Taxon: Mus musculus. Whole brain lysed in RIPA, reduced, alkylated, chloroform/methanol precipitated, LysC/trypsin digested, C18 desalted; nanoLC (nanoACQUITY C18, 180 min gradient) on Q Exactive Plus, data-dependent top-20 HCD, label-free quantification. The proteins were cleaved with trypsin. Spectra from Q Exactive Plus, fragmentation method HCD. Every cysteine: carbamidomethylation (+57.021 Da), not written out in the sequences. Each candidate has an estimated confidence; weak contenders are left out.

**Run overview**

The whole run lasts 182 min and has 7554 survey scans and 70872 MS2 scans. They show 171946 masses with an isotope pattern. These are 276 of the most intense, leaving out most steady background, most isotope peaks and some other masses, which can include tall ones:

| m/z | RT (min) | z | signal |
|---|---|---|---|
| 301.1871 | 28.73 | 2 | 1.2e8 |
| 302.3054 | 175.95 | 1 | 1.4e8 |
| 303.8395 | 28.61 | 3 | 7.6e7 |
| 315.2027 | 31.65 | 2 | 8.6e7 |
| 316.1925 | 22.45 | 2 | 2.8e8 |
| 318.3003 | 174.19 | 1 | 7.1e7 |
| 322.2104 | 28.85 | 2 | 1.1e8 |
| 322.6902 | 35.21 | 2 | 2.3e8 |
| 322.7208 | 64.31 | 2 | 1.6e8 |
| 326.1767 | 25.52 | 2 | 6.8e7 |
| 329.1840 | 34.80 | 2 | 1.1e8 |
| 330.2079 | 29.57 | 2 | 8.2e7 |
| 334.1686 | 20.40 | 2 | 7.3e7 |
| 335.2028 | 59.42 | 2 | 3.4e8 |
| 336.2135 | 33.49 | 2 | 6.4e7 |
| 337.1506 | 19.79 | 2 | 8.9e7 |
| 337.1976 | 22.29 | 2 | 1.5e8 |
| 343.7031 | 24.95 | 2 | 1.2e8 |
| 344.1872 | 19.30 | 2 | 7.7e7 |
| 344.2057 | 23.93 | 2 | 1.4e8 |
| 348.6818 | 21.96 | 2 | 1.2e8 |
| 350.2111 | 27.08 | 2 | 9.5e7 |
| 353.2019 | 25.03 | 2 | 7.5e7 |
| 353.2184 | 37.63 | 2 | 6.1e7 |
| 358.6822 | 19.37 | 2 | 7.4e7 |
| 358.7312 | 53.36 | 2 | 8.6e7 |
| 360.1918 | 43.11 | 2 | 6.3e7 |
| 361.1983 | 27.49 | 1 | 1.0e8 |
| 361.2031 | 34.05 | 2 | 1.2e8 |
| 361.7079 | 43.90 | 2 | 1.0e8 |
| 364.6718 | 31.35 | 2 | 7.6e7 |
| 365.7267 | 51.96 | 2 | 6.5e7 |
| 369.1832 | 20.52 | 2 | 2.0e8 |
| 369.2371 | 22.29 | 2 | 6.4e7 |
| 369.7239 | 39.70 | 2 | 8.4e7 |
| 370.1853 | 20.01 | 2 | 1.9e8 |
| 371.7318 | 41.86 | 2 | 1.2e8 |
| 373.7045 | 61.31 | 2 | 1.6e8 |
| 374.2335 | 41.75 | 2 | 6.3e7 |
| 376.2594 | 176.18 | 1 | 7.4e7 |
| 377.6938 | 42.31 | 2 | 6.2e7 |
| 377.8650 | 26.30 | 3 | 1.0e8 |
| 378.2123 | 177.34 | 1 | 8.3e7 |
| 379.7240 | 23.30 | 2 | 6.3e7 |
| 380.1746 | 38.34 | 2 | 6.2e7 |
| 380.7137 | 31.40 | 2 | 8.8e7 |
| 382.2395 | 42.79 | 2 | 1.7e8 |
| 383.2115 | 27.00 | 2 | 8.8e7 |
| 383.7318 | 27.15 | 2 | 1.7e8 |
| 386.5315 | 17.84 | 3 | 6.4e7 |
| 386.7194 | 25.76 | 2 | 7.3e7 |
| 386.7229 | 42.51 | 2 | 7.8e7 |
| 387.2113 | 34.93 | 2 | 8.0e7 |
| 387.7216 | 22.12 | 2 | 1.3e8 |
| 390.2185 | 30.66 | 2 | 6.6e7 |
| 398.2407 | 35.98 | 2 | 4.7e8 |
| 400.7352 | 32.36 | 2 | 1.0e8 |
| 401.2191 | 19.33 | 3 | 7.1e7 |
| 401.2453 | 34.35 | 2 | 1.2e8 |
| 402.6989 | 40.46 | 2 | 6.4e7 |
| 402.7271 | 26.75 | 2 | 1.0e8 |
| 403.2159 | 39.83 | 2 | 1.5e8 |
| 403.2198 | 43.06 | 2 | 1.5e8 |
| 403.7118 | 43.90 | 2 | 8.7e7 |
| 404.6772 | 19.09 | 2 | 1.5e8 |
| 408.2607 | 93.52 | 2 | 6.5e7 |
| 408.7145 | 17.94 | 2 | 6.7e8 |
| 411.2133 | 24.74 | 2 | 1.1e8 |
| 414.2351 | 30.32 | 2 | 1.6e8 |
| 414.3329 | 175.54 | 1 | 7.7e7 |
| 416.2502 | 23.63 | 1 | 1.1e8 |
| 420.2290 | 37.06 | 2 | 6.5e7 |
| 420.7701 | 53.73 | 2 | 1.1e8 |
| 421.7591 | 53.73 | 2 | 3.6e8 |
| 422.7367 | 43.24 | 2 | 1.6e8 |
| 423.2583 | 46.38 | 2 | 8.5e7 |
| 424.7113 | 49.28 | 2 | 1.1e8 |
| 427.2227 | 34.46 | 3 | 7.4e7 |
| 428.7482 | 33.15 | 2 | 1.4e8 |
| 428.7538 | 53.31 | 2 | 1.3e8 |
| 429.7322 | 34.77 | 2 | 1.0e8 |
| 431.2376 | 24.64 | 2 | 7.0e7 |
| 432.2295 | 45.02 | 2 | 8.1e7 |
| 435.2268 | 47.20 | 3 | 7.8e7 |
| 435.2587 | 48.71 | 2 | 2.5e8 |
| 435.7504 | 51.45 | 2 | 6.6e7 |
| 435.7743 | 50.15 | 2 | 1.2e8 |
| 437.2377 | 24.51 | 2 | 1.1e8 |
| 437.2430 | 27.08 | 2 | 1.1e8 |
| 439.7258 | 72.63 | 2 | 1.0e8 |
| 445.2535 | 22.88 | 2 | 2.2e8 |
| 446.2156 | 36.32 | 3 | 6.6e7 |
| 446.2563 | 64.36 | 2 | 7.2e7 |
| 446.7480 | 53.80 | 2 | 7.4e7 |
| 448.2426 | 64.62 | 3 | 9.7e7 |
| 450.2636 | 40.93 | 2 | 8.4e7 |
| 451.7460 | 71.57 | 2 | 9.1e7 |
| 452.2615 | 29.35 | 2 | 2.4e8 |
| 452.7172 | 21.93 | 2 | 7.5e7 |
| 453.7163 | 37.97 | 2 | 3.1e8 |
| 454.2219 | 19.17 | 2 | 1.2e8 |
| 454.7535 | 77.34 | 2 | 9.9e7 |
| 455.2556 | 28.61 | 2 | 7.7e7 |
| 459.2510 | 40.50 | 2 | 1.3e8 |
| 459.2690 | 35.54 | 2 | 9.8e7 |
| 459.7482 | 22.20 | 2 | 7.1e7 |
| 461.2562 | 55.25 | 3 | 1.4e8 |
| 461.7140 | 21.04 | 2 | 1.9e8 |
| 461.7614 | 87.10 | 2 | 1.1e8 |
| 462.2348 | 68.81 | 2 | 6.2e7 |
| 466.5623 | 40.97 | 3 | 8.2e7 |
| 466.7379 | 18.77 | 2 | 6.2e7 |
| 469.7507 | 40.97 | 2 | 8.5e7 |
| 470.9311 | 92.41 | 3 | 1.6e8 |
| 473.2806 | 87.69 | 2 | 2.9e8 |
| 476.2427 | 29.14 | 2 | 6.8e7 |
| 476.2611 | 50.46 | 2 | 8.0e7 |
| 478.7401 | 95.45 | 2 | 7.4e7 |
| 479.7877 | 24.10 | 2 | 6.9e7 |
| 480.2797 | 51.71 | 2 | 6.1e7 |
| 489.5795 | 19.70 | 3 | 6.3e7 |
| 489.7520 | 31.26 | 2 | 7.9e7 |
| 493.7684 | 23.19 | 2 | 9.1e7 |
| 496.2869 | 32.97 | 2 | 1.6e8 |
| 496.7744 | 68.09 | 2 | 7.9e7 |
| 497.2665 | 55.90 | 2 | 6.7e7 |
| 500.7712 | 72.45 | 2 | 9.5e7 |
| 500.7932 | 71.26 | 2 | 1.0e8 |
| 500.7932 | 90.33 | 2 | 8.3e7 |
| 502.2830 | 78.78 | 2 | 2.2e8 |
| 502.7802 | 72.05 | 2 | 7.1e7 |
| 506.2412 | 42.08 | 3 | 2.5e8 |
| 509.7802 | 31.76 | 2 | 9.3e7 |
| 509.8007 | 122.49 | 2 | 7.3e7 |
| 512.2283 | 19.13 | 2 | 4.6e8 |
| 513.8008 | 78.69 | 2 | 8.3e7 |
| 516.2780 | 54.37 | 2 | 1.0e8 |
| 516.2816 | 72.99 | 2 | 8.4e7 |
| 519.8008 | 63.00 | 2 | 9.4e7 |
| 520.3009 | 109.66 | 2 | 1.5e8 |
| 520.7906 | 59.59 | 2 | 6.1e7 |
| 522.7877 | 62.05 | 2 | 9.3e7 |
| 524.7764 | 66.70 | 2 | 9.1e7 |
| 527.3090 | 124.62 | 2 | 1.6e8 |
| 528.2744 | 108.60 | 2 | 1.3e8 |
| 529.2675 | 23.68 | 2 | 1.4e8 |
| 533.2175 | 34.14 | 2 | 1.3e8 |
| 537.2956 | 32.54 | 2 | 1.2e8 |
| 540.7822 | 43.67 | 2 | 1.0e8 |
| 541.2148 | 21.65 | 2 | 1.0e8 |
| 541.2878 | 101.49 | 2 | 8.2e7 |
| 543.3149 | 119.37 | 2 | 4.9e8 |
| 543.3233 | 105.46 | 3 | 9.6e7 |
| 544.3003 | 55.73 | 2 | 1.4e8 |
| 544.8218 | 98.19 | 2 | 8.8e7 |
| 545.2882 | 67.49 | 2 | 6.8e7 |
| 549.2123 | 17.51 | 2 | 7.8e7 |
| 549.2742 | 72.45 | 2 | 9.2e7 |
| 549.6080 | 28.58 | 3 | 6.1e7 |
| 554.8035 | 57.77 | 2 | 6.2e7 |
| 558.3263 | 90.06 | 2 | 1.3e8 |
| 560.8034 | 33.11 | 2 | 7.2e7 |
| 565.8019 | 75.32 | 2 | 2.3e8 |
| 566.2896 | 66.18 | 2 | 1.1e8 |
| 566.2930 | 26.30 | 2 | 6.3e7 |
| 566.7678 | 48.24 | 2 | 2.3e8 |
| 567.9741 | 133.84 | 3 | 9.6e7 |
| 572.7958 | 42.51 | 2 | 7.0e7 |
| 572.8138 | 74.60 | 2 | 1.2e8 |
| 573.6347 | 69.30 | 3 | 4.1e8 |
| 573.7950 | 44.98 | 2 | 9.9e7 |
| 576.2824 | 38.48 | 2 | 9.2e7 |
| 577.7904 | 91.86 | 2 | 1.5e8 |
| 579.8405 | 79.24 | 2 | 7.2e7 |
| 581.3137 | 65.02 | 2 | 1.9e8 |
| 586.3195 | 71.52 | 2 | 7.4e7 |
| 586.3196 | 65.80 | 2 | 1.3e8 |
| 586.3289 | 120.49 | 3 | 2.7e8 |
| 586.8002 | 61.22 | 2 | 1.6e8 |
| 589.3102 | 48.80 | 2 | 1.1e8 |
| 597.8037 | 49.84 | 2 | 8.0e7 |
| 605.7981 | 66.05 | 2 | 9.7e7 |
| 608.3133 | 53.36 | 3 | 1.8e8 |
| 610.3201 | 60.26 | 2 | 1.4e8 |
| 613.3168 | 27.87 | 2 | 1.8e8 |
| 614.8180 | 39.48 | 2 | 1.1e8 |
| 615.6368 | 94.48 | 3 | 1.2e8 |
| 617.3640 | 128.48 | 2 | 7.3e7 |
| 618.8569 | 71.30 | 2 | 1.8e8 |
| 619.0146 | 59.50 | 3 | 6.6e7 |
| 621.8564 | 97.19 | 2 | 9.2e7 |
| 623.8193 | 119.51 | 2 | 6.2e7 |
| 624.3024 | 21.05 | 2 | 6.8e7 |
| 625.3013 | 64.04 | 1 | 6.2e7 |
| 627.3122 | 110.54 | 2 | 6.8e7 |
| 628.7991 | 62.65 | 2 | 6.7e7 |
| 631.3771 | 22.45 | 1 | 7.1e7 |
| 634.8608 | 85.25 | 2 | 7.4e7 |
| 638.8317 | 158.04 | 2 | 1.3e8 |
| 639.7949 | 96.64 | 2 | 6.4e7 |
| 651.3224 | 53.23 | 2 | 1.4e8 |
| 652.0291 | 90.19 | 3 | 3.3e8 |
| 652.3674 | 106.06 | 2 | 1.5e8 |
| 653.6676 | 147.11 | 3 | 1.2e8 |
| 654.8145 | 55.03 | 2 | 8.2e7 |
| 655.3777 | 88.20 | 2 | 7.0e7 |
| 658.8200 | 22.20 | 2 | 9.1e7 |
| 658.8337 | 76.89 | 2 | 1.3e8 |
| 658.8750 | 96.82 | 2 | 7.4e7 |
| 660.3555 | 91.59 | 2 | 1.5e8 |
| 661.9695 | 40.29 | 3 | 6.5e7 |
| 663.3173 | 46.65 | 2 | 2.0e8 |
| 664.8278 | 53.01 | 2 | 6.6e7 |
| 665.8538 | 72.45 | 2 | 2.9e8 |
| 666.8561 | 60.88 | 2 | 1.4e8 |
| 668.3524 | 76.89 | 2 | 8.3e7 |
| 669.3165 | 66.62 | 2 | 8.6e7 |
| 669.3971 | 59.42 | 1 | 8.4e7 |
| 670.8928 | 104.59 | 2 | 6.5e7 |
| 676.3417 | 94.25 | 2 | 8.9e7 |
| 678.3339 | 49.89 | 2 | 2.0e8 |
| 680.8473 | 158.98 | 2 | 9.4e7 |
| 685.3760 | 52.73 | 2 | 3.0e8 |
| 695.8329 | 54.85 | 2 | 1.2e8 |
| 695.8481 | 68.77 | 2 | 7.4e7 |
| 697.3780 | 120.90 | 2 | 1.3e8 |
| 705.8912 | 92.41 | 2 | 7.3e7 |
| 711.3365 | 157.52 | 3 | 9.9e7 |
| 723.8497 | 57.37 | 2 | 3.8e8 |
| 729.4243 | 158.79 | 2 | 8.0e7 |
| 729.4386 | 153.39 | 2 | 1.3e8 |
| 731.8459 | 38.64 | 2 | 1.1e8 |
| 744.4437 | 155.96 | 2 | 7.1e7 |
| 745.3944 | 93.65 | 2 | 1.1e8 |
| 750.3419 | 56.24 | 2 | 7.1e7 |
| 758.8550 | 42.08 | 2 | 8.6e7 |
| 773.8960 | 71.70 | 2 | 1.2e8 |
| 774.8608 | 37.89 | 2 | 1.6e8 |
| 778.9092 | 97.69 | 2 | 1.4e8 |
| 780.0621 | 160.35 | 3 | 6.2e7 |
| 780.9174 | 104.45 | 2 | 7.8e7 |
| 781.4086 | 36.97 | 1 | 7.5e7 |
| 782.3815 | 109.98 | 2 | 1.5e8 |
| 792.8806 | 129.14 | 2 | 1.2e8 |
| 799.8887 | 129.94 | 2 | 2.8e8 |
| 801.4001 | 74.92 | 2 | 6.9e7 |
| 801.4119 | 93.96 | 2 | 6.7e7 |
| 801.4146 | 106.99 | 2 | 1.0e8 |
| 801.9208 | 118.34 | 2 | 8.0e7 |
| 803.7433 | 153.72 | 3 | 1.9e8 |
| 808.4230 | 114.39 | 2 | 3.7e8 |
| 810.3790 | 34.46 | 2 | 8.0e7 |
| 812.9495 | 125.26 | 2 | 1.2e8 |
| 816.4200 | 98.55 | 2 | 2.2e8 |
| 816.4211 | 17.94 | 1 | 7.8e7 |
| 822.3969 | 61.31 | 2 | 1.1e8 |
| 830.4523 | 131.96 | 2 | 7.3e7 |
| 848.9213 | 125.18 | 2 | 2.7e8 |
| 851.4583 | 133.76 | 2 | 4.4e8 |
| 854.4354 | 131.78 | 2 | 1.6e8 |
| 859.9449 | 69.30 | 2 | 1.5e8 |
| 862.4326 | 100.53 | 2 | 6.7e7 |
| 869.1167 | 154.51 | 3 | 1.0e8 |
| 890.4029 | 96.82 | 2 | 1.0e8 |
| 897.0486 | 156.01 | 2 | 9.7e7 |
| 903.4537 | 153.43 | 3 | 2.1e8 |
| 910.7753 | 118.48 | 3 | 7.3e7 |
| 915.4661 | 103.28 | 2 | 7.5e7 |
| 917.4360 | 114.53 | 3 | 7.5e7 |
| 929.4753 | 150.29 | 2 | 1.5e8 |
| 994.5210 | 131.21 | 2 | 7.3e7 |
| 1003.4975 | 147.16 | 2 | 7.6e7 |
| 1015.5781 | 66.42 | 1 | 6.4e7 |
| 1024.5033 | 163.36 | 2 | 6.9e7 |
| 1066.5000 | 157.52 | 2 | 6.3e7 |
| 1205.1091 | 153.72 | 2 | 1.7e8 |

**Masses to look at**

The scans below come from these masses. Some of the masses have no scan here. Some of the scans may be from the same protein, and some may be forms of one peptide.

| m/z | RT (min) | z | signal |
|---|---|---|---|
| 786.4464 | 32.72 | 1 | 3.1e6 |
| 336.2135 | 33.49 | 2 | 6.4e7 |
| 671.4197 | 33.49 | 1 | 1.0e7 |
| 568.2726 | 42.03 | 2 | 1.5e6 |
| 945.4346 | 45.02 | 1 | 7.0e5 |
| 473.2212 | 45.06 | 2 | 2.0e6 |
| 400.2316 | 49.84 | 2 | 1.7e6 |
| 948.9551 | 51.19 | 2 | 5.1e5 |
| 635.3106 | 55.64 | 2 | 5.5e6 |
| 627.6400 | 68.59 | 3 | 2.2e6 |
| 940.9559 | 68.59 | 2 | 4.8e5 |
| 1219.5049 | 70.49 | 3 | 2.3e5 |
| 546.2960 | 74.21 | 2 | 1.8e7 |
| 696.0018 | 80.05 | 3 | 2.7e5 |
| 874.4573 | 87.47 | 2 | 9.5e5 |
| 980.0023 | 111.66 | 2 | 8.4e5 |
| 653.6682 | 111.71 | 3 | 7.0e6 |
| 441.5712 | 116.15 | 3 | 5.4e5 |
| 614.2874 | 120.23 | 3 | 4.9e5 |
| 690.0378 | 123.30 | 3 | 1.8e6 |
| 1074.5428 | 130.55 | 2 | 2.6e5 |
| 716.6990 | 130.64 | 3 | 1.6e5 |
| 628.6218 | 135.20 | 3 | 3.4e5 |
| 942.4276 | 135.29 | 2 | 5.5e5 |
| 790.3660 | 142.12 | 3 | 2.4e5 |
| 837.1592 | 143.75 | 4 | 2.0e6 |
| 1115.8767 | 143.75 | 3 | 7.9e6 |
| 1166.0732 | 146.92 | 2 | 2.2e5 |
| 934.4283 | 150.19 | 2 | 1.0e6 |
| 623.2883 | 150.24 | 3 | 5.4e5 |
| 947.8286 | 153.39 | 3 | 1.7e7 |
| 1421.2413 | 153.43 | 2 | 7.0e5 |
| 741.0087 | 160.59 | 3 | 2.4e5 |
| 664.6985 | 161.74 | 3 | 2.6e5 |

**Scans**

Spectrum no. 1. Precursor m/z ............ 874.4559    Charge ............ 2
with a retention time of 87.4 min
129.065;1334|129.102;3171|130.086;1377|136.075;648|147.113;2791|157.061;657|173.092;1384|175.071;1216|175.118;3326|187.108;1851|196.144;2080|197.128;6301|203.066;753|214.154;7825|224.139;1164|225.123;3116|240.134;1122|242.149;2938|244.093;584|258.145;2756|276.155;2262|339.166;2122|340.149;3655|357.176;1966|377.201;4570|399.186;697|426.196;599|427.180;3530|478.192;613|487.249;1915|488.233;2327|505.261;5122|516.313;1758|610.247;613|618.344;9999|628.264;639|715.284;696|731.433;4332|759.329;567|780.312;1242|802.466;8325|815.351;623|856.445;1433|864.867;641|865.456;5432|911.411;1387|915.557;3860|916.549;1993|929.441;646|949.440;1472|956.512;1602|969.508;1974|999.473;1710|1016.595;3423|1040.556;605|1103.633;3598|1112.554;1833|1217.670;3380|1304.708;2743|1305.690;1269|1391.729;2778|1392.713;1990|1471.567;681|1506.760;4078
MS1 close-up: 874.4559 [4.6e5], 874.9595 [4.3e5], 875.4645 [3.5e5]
Explained peaks:
y1 147.113
y2 276.155
y3 377.201
y4 505.261
y5 618.344
y6 731.433
y7 802.466
y8 915.557
y9 1016.595
y10 1103.633
y11 1217.670
y12 1304.708
y13 1391.729
y14 1506.760
b2 242.149
b3 357.176
y1-H2O 129.102
y1-NH3 130.086
y2-H2O 258.145
y4-H2O 487.249
y4-NH3 488.233
b2-H2O 224.139
b2-NH3 225.123
b3-H2O 339.166
b3-NH3 340.149
b4-H2O 426.196
b4-NH3 427.180
b6-NH3 628.264
b7-NH3 715.284
b8-H2O 815.351
b10-H2O 999.473
b11-H2O 1112.554
a2 214.154
prec-H2O^2+ 865.456
int SS-H2O 157.061
int SS 175.071
int DS 203.066
Peptide call: QLDSSNSTIAILQTEK
Posterior probability: 99%

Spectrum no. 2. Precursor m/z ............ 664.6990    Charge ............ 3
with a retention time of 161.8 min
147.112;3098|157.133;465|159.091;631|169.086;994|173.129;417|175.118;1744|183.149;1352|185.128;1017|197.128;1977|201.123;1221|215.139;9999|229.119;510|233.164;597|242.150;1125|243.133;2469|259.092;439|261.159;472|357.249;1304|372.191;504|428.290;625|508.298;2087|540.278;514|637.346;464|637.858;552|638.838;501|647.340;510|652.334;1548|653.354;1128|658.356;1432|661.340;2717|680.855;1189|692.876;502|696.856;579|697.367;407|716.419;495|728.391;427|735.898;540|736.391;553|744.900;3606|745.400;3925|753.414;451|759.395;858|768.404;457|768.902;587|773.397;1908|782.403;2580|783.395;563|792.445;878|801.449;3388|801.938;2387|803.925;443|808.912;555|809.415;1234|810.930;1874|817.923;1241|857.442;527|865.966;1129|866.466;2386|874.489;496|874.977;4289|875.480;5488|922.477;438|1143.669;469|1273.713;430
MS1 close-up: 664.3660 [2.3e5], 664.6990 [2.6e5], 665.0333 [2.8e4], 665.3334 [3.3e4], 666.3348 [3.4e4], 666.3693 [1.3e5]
Explained peaks: no ion series assigned
Peptide call: not identified

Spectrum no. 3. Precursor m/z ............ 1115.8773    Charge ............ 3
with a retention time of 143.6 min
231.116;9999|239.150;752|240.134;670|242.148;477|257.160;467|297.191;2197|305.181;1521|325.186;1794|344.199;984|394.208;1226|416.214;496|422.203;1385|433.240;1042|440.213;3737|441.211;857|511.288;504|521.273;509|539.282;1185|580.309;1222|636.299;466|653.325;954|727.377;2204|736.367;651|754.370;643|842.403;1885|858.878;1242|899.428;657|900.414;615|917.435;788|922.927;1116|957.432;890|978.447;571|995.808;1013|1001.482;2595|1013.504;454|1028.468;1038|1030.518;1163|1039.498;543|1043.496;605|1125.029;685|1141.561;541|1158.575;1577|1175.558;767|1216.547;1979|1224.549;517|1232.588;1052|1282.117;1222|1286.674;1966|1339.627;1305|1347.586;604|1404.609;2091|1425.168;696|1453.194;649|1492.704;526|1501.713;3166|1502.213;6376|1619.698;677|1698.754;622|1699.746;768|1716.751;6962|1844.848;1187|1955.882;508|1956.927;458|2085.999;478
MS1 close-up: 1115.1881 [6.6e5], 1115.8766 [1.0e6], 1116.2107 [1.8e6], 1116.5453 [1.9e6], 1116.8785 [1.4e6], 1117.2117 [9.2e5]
Explained peaks:
y3 305.181
y4 433.240
y5 580.309
y6 727.377
y7 842.403
y8 957.432
y9 1028.468
y11 1216.547
y12 1347.586
y13 1404.609
y15 1619.698
y16 1716.751
y16^2+ 858.878
y17 1844.848
y17^2+ 922.927
y19 2085.999
y19^2+ 1043.496
y20^2+ 1125.029
y21^2+ 1175.558
y23^2+ 1282.117
y24^2+ 1339.627
y27^2+ 1453.194
y28^2+ 1501.713
y28^3+ 1001.482
b2 231.116
b3 344.199
y4-NH3 416.214
y16-H2O 1698.754
y18-NH3 1955.882
y18-NH3^2+ 978.447
y28-H2O^2+ 1492.704
int LQ 242.148
int QK 257.160
int IPGG 325.186
int PGGID 440.213
int PGGIDV 539.282
y28^2+ isotope 1502.213
y16-H2O isotope 1699.746
Peptide call: MVIPGGIDVNTYLQKPSQGMTSADDFFQGTK
Posterior probability: 99%

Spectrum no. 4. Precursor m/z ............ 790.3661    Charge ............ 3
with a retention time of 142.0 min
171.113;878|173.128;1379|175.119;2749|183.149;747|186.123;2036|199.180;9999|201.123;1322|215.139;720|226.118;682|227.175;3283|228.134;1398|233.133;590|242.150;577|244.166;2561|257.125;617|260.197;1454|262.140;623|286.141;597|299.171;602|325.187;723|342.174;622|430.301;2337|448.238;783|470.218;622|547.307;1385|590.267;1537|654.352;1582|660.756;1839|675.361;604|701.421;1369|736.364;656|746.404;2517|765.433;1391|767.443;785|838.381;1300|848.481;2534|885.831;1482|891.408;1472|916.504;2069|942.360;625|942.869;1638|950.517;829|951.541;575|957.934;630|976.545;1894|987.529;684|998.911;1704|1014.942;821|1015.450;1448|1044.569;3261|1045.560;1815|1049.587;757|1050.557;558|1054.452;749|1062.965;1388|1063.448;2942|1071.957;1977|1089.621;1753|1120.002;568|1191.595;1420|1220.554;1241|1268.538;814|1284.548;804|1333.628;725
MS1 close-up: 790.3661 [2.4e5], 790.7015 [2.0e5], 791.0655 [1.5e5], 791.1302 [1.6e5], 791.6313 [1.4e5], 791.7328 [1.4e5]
Explained peaks:
y2 260.197
y4 430.301
y8 950.517
y9 1049.587
y17^2+ 1014.942
y18^2+ 1071.957
b2 227.175
y15-NH3^2+ 891.408
y18-H2O^2+ 1062.965
y18-NH3^2+ 1063.448
a2 199.180
int DGL 286.141
y17^2+ isotope 1015.450
Peptide call: IINDDQSFYADVYLEDGLIK with a calcium ion in place of two protons (+37.947 Da) (unlocalised)
Posterior probability: 40%

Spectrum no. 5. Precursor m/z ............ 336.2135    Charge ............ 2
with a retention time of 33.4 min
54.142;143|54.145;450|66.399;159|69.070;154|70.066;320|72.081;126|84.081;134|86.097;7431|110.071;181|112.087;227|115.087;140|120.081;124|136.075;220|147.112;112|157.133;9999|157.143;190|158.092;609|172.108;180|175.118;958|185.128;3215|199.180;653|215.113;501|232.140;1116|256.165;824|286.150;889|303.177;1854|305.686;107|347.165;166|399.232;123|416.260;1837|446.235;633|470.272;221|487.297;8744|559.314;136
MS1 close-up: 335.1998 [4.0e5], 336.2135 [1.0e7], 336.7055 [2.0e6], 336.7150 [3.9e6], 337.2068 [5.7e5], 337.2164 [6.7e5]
Explained peaks:
y1 175.118
y2 232.140
y3 303.177
y4 416.260
y5 487.297
b2 185.128
b3 256.165
y1-NH3 158.092
y2-NH3 215.113
y3-NH3 286.150
y4-NH3 399.232
y5-NH3 470.272
a2 157.133
Imm-L/I 86.097
Imm-R-NH3 112.087
Peptide call: AIAIAGR
Posterior probability: 95%

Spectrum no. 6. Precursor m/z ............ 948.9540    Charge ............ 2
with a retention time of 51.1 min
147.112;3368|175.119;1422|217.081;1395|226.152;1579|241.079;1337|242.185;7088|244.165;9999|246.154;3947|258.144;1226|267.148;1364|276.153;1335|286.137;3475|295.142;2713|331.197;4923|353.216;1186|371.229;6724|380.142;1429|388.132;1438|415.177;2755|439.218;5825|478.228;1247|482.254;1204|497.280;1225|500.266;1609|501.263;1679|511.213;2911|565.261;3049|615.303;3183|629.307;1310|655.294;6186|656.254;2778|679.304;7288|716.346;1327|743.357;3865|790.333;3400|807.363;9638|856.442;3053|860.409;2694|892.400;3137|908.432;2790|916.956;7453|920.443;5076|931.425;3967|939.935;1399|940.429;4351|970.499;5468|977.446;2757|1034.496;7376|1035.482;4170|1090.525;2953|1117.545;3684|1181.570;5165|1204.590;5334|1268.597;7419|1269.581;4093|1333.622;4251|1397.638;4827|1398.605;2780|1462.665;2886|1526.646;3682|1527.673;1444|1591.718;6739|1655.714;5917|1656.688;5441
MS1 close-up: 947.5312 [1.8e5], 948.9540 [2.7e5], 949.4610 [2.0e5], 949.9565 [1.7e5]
Explained peaks:
y1 147.112
y2 244.165
y3 331.197
y4 478.228
y5 565.261
y6 679.304
y7 807.363
y8 920.443
y9 1034.496
y10 1181.570
y11 1268.597
y12 1397.638
y14 1655.714
y15^2+ 892.400
b2 242.185
b3 371.229
b4 500.266
b5 629.307
b6 716.346
b8 977.446
b9 1090.525
y2-H2O 226.152
y5-CH4SO 501.263
y6-CH4SO 615.303
y7-NH3 790.333
y11-CH4SO 1204.590
y13-CH4SO 1462.665
y14-CH4SO 1591.718
y15-CH4SO^2+ 860.409
b3-H2O 353.216
b4-H2O 482.254
prec-CH4SO^2+ 916.956
prec-H2O^2+ 939.935
prec-NH3^2+ 940.429
int ES 217.081
int KE 258.144
int EEE 388.132
Peptide call: LKEEESFNIQNSM[+15.9949]SPK
Posterior probability: 99%

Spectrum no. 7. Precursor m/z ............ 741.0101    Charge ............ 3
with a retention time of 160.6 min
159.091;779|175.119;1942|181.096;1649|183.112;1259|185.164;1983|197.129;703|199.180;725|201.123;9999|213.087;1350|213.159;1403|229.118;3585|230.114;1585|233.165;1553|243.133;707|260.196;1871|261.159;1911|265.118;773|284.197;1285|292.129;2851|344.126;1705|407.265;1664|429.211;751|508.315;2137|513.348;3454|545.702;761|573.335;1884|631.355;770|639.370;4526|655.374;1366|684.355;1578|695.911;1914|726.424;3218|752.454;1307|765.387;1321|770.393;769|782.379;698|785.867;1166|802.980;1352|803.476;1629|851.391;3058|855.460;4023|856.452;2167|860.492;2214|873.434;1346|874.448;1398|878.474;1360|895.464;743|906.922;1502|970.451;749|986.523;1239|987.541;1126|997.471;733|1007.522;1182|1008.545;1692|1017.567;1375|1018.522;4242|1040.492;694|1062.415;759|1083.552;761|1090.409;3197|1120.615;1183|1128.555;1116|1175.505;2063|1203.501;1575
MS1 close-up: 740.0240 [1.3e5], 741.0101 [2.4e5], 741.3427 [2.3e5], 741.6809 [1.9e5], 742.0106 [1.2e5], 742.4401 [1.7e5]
Explained peaks:
y2 260.196
y3 407.265
y4 508.315
y5 655.374
y6 726.424
y7 855.460
y8 1018.522
y13^2+ 785.867
y14^2+ 851.391
b2 229.118
b9 1090.409
b10 1203.501
a2 201.123
a9 1062.415
a10 1175.505
Peptide call: DLYQMSDSQLYEAFTFLK with a sodium ion in place of a proton (+21.982 Da); the site is not settled
Posterior probability: 90%

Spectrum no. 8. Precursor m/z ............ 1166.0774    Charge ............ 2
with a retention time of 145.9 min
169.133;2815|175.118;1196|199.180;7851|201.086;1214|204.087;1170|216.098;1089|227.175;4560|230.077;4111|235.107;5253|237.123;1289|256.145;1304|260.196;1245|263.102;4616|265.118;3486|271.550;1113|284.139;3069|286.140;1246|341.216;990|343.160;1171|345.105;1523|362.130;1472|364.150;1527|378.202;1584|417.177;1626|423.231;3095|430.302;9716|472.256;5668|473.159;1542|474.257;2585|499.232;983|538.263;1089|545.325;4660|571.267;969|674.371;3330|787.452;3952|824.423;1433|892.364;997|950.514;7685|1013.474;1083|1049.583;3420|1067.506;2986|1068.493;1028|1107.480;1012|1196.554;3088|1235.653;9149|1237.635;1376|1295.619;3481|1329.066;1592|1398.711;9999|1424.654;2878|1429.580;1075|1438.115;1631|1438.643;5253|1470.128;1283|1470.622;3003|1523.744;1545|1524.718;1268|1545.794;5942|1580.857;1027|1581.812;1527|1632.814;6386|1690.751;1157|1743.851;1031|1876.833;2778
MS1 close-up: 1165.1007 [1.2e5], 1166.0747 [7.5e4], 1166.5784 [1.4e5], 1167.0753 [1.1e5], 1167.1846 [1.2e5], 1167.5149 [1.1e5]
Explained peaks:
y2 260.196
y4 430.302
y5 545.325
y6 674.371
y7 787.452
y8 950.514
y9 1049.583
y11 1235.653
y12 1398.711
y13 1545.794
y14 1632.814
b2 227.175
b3 341.216
b5 571.267
y15-NH3 1743.851
a2 199.180
int QS 216.098
int ND 230.077
int SF 235.107
int ADV 286.140
int IND 343.160
int NDD 345.105
int NDDQ 473.159
Peptide call: IINDDQSFYADVYLEDGLIK
Posterior probability: 99%

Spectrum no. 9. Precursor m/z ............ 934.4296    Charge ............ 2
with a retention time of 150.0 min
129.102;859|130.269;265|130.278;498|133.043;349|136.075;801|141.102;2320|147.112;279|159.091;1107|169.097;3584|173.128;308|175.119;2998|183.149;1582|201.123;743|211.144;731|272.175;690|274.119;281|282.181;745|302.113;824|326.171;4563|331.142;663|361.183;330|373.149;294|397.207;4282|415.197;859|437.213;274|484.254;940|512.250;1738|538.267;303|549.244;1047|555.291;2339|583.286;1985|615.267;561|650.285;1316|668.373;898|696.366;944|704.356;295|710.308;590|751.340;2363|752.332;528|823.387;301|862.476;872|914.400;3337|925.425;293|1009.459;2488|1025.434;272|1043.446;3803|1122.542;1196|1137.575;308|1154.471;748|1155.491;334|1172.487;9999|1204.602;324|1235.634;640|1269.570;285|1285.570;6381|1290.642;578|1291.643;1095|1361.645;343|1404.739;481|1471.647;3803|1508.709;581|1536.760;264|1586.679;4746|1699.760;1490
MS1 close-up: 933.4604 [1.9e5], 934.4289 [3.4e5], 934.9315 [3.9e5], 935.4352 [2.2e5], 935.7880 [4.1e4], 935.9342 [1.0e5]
Explained peaks:
y1 175.119
y3 361.183
y5 549.244
y6 650.285
y7 751.340
y8 914.400
y9 1043.446
y10 1172.487
y11 1285.570
y12 1471.647
y13 1586.679
y14 1699.760
b2 169.097
b3 282.181
b4 397.207
b5 583.286
b6 696.366
y9-H2O 1025.434
y10-H2O 1154.471
a2 141.102
a5 555.291
a6 668.373
prec-H2O^2+ 925.425
int PI-CO 183.149
int PI 211.144
int DW-CO 274.119
int DW 302.113
int PID 326.171
int IDW 415.197
int PIDW 512.250
Imm-Y 136.075
Imm-W 159.091
Peptide call: APIDWIEEYTTGMADR
Posterior probability: 99%

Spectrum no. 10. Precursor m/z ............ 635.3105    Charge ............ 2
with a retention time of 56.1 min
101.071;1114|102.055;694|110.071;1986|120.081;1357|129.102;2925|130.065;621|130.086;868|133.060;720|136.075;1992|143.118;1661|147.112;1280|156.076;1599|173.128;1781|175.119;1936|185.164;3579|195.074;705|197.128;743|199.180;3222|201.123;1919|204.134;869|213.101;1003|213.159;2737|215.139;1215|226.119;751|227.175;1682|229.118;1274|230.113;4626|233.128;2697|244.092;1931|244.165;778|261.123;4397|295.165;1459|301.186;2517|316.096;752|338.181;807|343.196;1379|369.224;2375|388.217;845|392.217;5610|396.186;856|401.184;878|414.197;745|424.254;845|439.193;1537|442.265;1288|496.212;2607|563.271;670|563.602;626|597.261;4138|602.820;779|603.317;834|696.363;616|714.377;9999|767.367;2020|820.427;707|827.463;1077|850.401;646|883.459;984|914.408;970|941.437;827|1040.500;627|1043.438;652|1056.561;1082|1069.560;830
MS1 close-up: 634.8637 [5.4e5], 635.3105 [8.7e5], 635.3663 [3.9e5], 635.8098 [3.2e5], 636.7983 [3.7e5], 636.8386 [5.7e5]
Explained peaks:
y1 156.076
y2 213.101
y4 439.193
y5 496.212
y6 597.261
y8 767.367
y9 914.408
y10 1043.438
b2 227.175
y9-CH4SO 850.401
a2 199.180
Imm-E 102.055
Imm-H 110.071
Peptide call: ILEM[+15.9949]GITGPEGH
Posterior probability: 99%

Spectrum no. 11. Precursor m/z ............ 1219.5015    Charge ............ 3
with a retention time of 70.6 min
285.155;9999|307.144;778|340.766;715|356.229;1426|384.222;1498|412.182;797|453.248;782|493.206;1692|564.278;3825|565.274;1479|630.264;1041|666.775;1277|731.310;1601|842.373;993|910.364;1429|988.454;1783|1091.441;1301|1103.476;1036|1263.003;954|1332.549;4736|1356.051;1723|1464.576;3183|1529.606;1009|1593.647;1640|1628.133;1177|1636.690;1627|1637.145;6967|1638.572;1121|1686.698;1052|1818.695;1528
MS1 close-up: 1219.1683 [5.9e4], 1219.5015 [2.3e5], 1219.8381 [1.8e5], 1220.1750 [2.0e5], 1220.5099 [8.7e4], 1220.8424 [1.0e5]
Explained peaks:
y2 307.144
y4 493.206
y5 630.264
y6 731.310
y8 988.454
y9 1103.476
y12 1332.549
y12^2+ 666.775
y17 1818.695
y26^2+ 1464.576
y29^2+ 1637.145
b3 285.155
b4 384.222
y29-H2O^2+ 1628.133
b5-H2O 453.248
a4 356.229
Peptide call: AVNVSEESEWTEN[+0.9840]SFQGGQEDGGDDKETHGECK
Posterior probability: 40%
Could also be: AVNVSEESEWTENSFQ[+0.9840]GGQEDGGDDKETHGECK (15%); AVNVSEESEWTENSFQGGQ[+0.9840]EDGGDDKETHGECK (10%); AVNVSEESEWTENSFQGGQEDGGDDKETHGECK via the M+1 peak (5%)

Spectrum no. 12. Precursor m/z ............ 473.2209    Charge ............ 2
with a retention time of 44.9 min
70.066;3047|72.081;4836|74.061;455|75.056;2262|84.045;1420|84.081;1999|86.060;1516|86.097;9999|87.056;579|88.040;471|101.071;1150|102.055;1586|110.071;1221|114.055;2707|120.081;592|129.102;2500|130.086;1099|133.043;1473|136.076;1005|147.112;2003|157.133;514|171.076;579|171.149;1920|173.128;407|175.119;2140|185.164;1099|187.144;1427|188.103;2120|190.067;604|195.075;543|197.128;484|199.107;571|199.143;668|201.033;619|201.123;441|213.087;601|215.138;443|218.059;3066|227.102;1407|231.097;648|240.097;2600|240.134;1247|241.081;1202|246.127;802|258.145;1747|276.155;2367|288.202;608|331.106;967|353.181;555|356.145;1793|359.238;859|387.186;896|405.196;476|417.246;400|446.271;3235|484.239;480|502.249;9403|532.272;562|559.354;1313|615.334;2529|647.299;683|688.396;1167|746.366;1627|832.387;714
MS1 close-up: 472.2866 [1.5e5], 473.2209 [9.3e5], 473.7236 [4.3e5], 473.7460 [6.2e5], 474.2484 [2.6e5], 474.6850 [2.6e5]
Explained peaks:
y1 147.112
y2 276.155
y3 405.196
y4 502.249
y5 615.334
y7 832.387
b1 114.055
b2 171.076
b3 331.106
y1-H2O 129.102
y1-NH3 130.086
y2-H2O 258.145
y3-H2O 387.186
y4-H2O 484.239
a1 86.060
int PE-CO 199.107
int GC 218.059
int PE 227.102
int PEE 356.145
Imm-P 70.066
Imm-E-H2O 84.045
Imm-K-NH3 84.081
Imm-L/I 86.097
Imm-E 102.055
Imm-C(cam) 133.043
Peptide call: [+42.0106]-AGCIPEEK
Posterior probability: 99%

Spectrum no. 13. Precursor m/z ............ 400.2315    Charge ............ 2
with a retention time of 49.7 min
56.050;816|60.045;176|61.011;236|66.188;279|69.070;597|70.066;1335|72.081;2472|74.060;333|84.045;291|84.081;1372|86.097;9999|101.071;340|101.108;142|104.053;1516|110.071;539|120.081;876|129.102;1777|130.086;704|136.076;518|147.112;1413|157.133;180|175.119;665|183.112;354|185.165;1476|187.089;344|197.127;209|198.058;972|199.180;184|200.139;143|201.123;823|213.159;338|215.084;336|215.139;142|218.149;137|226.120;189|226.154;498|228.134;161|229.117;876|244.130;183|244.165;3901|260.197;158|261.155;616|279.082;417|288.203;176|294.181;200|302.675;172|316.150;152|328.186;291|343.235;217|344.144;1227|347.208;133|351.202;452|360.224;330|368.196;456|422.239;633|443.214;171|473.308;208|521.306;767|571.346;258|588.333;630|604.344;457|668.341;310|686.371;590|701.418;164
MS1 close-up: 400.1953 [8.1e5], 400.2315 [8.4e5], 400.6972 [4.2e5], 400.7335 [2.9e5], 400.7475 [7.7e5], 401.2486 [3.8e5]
Explained peaks:
y1 147.112
y2 244.165
y3 343.235
y5 571.346
y6 686.371
b2 229.117
b3 344.144
y1-H2O 129.102
y1-NH3 130.086
y2-H2O 226.154
a2 201.123
a3 316.150
int VP 197.127
int DDLV 443.214
Imm-P 70.066
Imm-V 72.081
Imm-K-NH3 84.081
Imm-L/I 86.097
Imm-K 101.108
Peptide call: IDDLVPK
Posterior probability: 99%
Probable co-eluting peptide: VIDLVNK (2+), giving b2 213.159, y2 261.155, b3 328.186, y3 360.224, y4 473.308, y5 588.333, y6 701.418

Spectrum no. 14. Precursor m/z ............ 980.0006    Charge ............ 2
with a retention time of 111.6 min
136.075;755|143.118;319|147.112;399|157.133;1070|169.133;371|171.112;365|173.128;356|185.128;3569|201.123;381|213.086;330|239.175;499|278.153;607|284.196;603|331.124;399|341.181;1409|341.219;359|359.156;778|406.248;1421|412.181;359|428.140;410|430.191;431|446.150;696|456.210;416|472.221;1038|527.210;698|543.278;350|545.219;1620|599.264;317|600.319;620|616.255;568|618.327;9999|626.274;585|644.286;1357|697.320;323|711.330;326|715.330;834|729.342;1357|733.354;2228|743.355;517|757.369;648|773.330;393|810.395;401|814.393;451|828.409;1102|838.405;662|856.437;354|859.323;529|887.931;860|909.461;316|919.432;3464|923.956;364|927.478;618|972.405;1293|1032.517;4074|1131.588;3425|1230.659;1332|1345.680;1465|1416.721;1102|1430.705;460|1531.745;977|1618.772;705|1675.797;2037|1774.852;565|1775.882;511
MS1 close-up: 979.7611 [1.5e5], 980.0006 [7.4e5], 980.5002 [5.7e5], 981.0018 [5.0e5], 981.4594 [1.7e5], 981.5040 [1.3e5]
Explained peaks:
y1 147.112
y2 278.153
y3 406.248
y5 618.327
y6 733.354
y7 919.432
y8 1032.517
y9 1131.588
y10 1230.659
y11 1345.680
y12 1416.721
y13 1531.745
y14 1618.772
y15 1675.797
y15^2+ 838.405
y16 1774.852
y16^2+ 887.931
b2 185.128
b3 284.196
b4 341.219
b6 543.278
b8 729.342
b9 828.409
b10 927.478
y5-H2O 600.319
y13-H2O^2+ 757.369
b8-H2O 711.330
b9-H2O 810.395
b10-H2O 909.461
a2 157.133
int AV-CO 143.118
int AV 171.112
int DP 213.086
int GSDA 331.124
int PDK 341.181
int VGSD 359.156
int DPDK 456.210
int PDKM 472.221
Peptide call: IAVGSDADVVIWDPDKMK
Posterior probability: 99%

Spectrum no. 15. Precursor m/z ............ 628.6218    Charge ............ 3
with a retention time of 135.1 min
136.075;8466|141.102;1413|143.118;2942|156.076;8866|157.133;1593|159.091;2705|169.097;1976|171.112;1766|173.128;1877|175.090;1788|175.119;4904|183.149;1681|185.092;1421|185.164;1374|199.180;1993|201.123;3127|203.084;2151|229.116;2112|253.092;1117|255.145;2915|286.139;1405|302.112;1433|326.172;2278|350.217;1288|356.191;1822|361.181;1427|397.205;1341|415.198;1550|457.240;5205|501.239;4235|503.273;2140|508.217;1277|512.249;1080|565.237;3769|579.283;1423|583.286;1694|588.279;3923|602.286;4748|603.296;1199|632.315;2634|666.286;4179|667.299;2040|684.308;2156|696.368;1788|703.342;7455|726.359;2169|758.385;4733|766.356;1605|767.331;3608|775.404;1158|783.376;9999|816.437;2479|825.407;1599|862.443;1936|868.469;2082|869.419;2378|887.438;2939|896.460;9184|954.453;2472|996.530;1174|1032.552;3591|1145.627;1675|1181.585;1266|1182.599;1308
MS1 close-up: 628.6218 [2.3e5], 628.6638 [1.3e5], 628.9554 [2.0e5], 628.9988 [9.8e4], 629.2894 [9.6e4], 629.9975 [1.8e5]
Compared with scan 9, the neutral mass is about 16.00 Da heavier. Shared peaks include that scan's b2, b4, b5, b6, y1 and y3. Shifted by that mass: scan 9's y5 to 565.237, y6 to 666.286, y7 to 767.331.
Explained peaks:
y1 175.119
y3 361.181
y4 508.217
y5 565.237
y6 666.286
y7 767.331
b2 169.097
b4 397.205
b5 583.286
b6 696.368
b7 825.407
b8 954.453
y5-CH4SO 501.239
y6-CH4SO 602.286
a2 141.102
int PID 326.172
int IDW 415.198
int PIDW 512.249
Imm-Y 136.075
Imm-W 159.091
Peptide call: APIDWIEEYTTGM[+15.9949]ADR
Posterior probability: 99%

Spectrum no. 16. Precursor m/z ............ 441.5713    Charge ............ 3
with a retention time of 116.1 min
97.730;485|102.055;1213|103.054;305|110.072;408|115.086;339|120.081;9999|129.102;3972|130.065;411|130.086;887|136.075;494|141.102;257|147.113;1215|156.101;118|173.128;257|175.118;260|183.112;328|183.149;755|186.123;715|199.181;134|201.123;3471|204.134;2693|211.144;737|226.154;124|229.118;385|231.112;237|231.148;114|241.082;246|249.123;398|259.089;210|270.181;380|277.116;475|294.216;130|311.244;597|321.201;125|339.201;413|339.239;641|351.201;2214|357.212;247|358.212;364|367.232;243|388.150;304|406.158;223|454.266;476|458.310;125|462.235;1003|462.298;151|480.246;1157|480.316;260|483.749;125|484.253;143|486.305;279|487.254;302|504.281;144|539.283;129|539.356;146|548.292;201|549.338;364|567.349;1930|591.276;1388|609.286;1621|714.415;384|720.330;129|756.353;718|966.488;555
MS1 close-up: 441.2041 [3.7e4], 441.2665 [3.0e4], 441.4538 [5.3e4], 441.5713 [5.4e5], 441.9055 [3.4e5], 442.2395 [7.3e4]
Explained peaks:
y1 147.113
y2 204.134
y3 351.201
y4 480.246
y5 609.286
y6 756.353
y8 966.488
y8^2+ 483.749
b2 229.118
b3 357.212
b4 454.266
b5 567.349
b6 714.415
y1-H2O 129.102
y1-NH3 130.086
y2-H2O 186.123
y4-H2O 462.235
y5-H2O 591.276
y9-NH3^2+ 539.283
b3-H2O 339.201
b5-H2O 549.338
a2 201.123
a5 539.356
int PL-CO 183.149
int PL 211.144
int KP 226.154
int FE-CO 249.123
int FE 277.116
int LKP 339.239
int PLF 358.212
int FEE-H2O 388.150
int FEE 406.158
int KPLF 486.305
int PLFE 487.254
Imm-E 102.055
Imm-F 120.081
y8^2+ isotope 484.253
Peptide call: DLKPLFEEFGK
Posterior probability: 99%

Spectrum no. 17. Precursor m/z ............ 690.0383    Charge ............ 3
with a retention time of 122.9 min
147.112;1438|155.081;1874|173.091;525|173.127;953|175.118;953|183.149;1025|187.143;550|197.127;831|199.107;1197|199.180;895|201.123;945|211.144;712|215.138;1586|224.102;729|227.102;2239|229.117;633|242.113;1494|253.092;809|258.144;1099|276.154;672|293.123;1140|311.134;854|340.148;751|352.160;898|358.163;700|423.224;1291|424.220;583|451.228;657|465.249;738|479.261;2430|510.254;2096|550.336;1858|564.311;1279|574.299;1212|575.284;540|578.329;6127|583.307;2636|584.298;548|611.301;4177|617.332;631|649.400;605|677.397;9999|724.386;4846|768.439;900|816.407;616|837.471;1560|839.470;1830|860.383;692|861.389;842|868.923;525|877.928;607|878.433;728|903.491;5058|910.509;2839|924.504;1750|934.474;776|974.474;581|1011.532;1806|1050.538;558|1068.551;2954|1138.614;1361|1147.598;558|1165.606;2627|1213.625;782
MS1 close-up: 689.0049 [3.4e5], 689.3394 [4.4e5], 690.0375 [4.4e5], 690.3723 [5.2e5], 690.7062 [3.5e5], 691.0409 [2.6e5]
Explained peaks:
y1 147.112
y2 276.154
y3 423.224
y4 510.254
y5 611.301
y6 724.386
y7 837.471
y8 924.504
y9 1011.532
y10 1068.551
y11 1165.606
y11^2+ 583.307
b4 479.261
b5 578.329
b6 677.397
b8 903.491
y2-H2O 258.144
y10-H2O 1050.538
y11-H2O 1147.598
y11-H2O^2+ 574.299
b12-H2O 1213.625
a2 199.180
a5 550.336
a6 649.400
int PG 155.081
int SL-CO 173.127
int LT-CO 187.143
int VP 197.127
int PE-CO 199.107
int SL 201.123
int LT 215.138
int PGS-H2O 224.102
int PE 227.102
int ID 229.117
int PGS 242.113
int DH 253.092
int DHV 352.160
int DHVV 451.228
Peptide call: IIDHVVPEPGSSLLTSFEK
Posterior probability: 99%

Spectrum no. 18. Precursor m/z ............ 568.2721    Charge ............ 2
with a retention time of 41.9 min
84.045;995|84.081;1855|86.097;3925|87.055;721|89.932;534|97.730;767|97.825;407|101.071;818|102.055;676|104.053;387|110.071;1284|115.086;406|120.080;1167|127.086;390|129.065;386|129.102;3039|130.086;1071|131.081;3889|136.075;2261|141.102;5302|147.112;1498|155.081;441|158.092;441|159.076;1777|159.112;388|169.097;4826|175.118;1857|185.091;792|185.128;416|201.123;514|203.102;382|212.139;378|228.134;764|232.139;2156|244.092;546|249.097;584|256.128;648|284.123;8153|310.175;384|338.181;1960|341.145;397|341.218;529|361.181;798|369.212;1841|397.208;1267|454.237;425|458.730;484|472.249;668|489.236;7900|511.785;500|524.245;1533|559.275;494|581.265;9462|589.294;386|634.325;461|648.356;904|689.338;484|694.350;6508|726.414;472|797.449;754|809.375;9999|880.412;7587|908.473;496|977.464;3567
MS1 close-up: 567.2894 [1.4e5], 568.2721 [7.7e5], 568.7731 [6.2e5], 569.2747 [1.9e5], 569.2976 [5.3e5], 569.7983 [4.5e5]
Explained peaks:
y1 175.118
y2 232.139
y3 361.181
y4 524.245
y5 581.265
y6 694.350
y7 809.375
y8 880.412
y9 977.464
y9^2+ 489.236
b2 159.076
b3 256.128
y1-NH3 158.092
a2 131.081
a3 228.134
int AP-CO 141.102
int AP 169.097
int PAD 284.123
int PADL 397.208
Imm-E-H2O 84.045
Imm-L/I 86.097
Imm-E 102.055
Imm-Y 136.075
Peptide call: SAPADLGYEGR
Posterior probability: 99%

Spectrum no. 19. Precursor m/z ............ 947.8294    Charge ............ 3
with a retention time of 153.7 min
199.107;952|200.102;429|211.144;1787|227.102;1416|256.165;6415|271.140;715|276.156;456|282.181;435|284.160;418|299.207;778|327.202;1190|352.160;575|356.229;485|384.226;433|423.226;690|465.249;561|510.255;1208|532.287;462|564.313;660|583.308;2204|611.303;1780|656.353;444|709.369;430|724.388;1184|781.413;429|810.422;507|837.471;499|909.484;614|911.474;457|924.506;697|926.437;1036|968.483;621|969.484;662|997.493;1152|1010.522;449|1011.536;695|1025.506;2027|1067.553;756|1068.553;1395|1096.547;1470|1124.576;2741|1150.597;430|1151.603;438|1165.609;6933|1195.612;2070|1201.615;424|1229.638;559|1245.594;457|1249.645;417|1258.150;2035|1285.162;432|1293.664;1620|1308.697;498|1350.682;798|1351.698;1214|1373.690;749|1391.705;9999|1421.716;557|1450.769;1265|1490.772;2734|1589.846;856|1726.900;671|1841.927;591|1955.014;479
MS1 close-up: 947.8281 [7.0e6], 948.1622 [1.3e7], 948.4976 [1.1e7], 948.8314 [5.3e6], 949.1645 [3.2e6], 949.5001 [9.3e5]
Against scan 17, this peptide measures about 773.37 Da heavier. Recurring here: that scan's y5, y6, y7, y8, y9, y10, y11 and y11^2+. Moved by the same mass: that scan's b5 to 1351.698 (b14 here), b6 to 1450.769 (b15 here).
Explained peaks:
y2 276.156
y3 423.226
y4 510.255
y5 611.303
y6 724.388
y7 837.471
y8 924.506
y9 1011.536
y10 1068.553
y11 1165.609
y11^2+ 583.308
y13 1391.705
y14 1490.772
y15 1589.846
y16 1726.900
y17 1841.927
y18 1955.014
y21^2+ 1150.597
y23^2+ 1229.638
y24^2+ 1258.150
y25^2+ 1293.664
b3 256.165
b4 327.202
b5 384.226
b14 1351.698
b15 1450.769
y13-H2O 1373.690
a4 299.207
a5 356.229
int PE-CO 199.107
int PE 227.102
int DHV 352.160
int IDHV 465.249
Peptide call: AALAGGTTMIIDHVVPEPGSSLLTSFEK
Posterior probability: 99%

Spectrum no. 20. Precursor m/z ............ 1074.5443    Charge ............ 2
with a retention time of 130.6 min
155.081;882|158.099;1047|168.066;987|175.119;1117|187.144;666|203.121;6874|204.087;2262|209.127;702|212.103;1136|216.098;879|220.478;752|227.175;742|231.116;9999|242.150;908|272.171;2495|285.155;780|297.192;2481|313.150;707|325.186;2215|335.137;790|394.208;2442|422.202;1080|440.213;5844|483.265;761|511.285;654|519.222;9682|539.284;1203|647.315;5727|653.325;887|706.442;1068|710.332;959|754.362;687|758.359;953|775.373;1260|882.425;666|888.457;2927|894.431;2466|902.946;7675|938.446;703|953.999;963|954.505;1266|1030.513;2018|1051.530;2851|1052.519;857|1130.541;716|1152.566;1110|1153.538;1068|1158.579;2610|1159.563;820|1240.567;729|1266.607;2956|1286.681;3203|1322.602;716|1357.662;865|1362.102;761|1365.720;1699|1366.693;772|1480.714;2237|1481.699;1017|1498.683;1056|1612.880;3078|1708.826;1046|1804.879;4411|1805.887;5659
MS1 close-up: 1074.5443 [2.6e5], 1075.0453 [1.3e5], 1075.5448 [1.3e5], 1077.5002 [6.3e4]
Compared with scan 3, this peptide measures about 1197.54 Da lighter. Shared peaks include scan 3's b2. Moved by the same mass, divided by the ion's charge: that scan's y16 to 519.222 (y5 here), y17 to 647.315 (y6 here), y19 to 888.457 (y8 here), y28^2+ to 902.946 (y17^2+ here).
Explained peaks:
y3 335.137
y5 519.222
y6 647.315
y7 775.373
y8 888.457
y9 1051.530
y10 1152.566
y11 1266.607
y13 1480.714
y17 1804.879
y17^2+ 902.946
b2 231.116
y17-NH3^2+ 894.431
a2 203.121
int PG 155.081
int PGG 212.103
int NT 216.098
int LQ 242.150
int PSQ 313.150
int IPGG 325.186
int PGGID 440.213
int PGGIDV 539.284
y17 isotope 1805.887
Peptide call: MVIPGGIDVNTYLQKPSQGM
Posterior probability: 99%

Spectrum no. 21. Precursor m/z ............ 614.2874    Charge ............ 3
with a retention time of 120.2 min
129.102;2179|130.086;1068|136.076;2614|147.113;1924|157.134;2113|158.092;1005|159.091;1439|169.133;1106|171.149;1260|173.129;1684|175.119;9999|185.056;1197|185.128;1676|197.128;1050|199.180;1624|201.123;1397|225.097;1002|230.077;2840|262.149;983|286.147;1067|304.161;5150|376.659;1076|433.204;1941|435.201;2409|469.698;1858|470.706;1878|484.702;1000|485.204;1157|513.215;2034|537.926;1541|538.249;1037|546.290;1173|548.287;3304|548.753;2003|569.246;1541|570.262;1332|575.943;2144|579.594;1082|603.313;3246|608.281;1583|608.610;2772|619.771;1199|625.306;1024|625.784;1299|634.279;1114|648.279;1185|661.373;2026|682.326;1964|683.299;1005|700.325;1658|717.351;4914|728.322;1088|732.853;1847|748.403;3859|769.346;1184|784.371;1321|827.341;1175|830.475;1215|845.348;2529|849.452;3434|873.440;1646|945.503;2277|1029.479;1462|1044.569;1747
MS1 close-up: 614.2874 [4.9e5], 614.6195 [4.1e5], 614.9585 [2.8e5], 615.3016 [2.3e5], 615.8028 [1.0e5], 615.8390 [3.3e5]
Explained peaks:
y1 175.119
y2 304.161
y3 433.204
y4 546.290
y5 603.313
y6 717.351
y8 873.440
y10^2+ 569.246
y11^2+ 625.784
y12^2+ 682.326
y13^2+ 732.853
y14^3+ 537.926
y15^3+ 575.943
b2 230.077
y1-NH3 158.092
y2-H2O 286.147
y6-NH3 700.325
prec-H2O^3+ 608.281
prec-NH3^3+ 608.610
Peptide call: DNFTLIPEGVNGIEER and a potassium ion in place of a proton (+37.956 Da), position not fixed by the fragments
Posterior probability: 90%

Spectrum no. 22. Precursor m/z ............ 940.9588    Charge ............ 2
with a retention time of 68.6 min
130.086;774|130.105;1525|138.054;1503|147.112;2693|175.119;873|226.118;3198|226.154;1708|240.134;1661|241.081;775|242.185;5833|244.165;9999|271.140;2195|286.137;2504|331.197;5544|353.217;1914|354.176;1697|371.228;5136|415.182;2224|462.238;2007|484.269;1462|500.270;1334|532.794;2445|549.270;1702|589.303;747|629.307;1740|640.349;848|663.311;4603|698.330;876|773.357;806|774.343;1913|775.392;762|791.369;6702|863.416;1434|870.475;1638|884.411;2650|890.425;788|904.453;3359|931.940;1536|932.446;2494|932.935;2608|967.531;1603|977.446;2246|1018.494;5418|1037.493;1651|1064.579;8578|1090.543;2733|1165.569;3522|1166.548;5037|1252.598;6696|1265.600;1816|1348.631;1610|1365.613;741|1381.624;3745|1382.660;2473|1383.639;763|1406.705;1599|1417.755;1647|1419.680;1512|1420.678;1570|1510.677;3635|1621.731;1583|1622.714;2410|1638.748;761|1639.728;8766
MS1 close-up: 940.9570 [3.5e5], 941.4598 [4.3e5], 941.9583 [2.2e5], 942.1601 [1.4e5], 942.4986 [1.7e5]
Relative to scan 6, this peptide measures about 15.99 Da lighter. Recurring here: scan 6's b3, b4, b5, b8, b9, y1, y2 and y3. Shifted by that mass: that scan's y4 to 462.238, y5 to 549.270, y6 to 663.311, y7 to 791.369, y8 to 904.453.
Explained peaks:
y1 147.112
y2 244.165
y3 331.197
y4 462.238
y5 549.270
y6 663.311
y7 791.369
y8 904.453
y9 1018.494
y10 1165.569
y11 1252.598
y12 1381.624
y13 1510.677
y14 1639.728
y15^2+ 884.411
b2 242.185
b3 371.228
b4 500.270
b5 629.307
b7 863.416
b8 977.446
b9 1090.543
b12 1419.680
y1-NH3 130.086
y2-H2O 226.154
y7-H2O 773.357
y7-NH3 774.343
b3-H2O 353.217
b6-H2O 698.330
prec-H2O^2+ 931.940
prec-NH3^2+ 932.446
b12 isotope 1420.678
Peptide call: LKEEESFNIQNSMSPK
Posterior probability: 99%

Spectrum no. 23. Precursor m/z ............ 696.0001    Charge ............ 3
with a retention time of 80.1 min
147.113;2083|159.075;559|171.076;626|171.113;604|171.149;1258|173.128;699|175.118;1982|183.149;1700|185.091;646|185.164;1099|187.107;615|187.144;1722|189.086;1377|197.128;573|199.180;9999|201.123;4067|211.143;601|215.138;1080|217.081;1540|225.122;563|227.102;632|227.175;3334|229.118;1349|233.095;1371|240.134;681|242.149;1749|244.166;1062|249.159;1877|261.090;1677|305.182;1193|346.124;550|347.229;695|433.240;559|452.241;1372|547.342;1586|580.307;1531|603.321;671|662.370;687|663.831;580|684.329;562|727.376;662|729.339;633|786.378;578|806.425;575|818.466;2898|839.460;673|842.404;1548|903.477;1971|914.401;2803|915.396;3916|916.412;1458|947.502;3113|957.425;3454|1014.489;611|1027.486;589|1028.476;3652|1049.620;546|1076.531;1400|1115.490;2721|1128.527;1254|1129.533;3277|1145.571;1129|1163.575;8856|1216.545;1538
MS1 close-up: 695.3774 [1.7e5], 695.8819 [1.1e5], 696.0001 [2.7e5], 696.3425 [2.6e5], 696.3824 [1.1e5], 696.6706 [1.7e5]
Compared with scan 3, this peptide measures about 1259.63 Da lighter. Recurring here: that scan's y3, y4, y5, y6, y7, y8, y9 and y11.
Explained peaks:
y1 147.113
y3 305.182
y4 433.240
y5 580.307
y6 727.376
y7 842.404
y8 957.425
y9 1028.476
y10 1115.490
y11 1216.545
b2 242.149
b2-NH3 225.122
Peptide call: LQKPSQGMTSADDFFQGTK
Posterior probability: 99%

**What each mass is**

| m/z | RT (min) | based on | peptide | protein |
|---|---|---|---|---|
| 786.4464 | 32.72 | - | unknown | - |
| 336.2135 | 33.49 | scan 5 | AIAIAGR | Crmp1 (or a close relative) |
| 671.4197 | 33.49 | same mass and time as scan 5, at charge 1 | AIAIAGR | Crmp1 (or a close relative) |
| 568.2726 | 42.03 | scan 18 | SAPADLGYEGR | Ppm1e |
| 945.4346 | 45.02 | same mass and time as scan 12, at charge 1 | [+42.0106]-AGCIPEEK | Ppm1e |
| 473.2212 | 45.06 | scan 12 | [+42.0106]-AGCIPEEK | Ppm1e |
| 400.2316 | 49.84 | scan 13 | IDDLVPK | Alg2 |
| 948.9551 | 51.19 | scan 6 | LKEEESFNIQNSM[+15.9949]SPK | Cspg5 |
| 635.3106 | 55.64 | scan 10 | ILEM[+15.9949]GITGPEGH | Crmp1 |
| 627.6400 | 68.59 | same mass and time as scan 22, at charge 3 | LKEEESFNIQNSMSPK | Cspg5 |
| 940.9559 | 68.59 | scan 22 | LKEEESFNIQNSMSPK | Cspg5 |
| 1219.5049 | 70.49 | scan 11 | AVNVSEESEWTEN[+0.9840]SFQGGQEDGGDDKETHGECK (only a guess) | Ppm1e, if the peptide is right |
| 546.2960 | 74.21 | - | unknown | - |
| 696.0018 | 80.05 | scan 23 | LQKPSQGMTSADDFFQGTK | Crmp1 |
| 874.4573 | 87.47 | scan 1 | QLDSSNSTIAILQTEK | Uso1 |
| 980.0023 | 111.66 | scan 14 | IAVGSDADVVIWDPDKMK | Crmp1 |
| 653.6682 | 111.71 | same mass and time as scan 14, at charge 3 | IAVGSDADVVIWDPDKMK | Crmp1 |
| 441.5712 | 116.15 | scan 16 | DLKPLFEEFGK | Celf4 |
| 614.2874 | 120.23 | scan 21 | DNFTLIPEGVNGIEER with a potassium ion in place of a proton (+37.956 Da) (unlocalised) | Crmp1 (or a close relative) |
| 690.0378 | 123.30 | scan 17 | IIDHVVPEPGSSLLTSFEK | Crmp1 |
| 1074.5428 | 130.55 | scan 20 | MVIPGGIDVNTYLQKPSQGM | Crmp1 |
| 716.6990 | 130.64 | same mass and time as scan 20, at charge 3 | MVIPGGIDVNTYLQKPSQGM | Crmp1 |
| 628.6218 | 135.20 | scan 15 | APIDWIEEYTTGM[+15.9949]ADR | Alg2 |
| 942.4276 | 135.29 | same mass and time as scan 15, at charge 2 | APIDWIEEYTTGM[+15.9949]ADR | Alg2 |
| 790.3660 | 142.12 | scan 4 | IINDDQSFYADVYLEDGLIK with a calcium ion in place of two protons (+37.947 Da); the site is not settled (only a guess) | Crmp1, if the peptide is right |
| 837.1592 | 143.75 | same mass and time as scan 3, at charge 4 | MVIPGGIDVNTYLQKPSQGMTSADDFFQGTK | Crmp1 |
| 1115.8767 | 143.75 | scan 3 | MVIPGGIDVNTYLQKPSQGMTSADDFFQGTK | Crmp1 |
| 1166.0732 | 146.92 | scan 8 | IINDDQSFYADVYLEDGLIK | Crmp1 |
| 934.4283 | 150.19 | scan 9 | APIDWIEEYTTGMADR | Alg2 |
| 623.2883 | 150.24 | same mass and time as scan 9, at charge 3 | APIDWIEEYTTGMADR | Alg2 |
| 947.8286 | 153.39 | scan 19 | AALAGGTTMIIDHVVPEPGSSLLTSFEK | Crmp1 |
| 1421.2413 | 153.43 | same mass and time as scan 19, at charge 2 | AALAGGTTMIIDHVVPEPGSSLLTSFEK | Crmp1 |
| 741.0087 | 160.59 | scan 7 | DLYQMSDSQLYEAFTFLK with a sodium ion in place of a proton (+21.982 Da); the site is not settled | Crmp1 |
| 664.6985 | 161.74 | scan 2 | unknown | - |

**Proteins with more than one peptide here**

- Scans 3, 5, 7, 8, 10, 14, 17, 19, 20, 21 and 23: 11 peptides of Dihydropyrimidinase-related protein 1 (Crmp1, P97427). These scans cover residues 24-43, 64-122, 172-189, 212-223, 239-245, 346-361 and 401-418 of its 572 residues. 2 of the peptides could also come from a close relative. Scan 4 may belong here too.
- Scans 9, 13 and 15: 2 peptides of Alpha-1,3/1,6-mannosyltransferase ALG2 (Alg2, Q9DBE8). These scans cover residues 157-172 and 216-222 of its 415 residues.
- Scans 12 and 18: 2 peptides of Protein phosphatase 1E (Ppm1e, Q80TL0). These scans cover residues 2-9 and 532-542 of its 749 residues. Scan 11 may belong here too.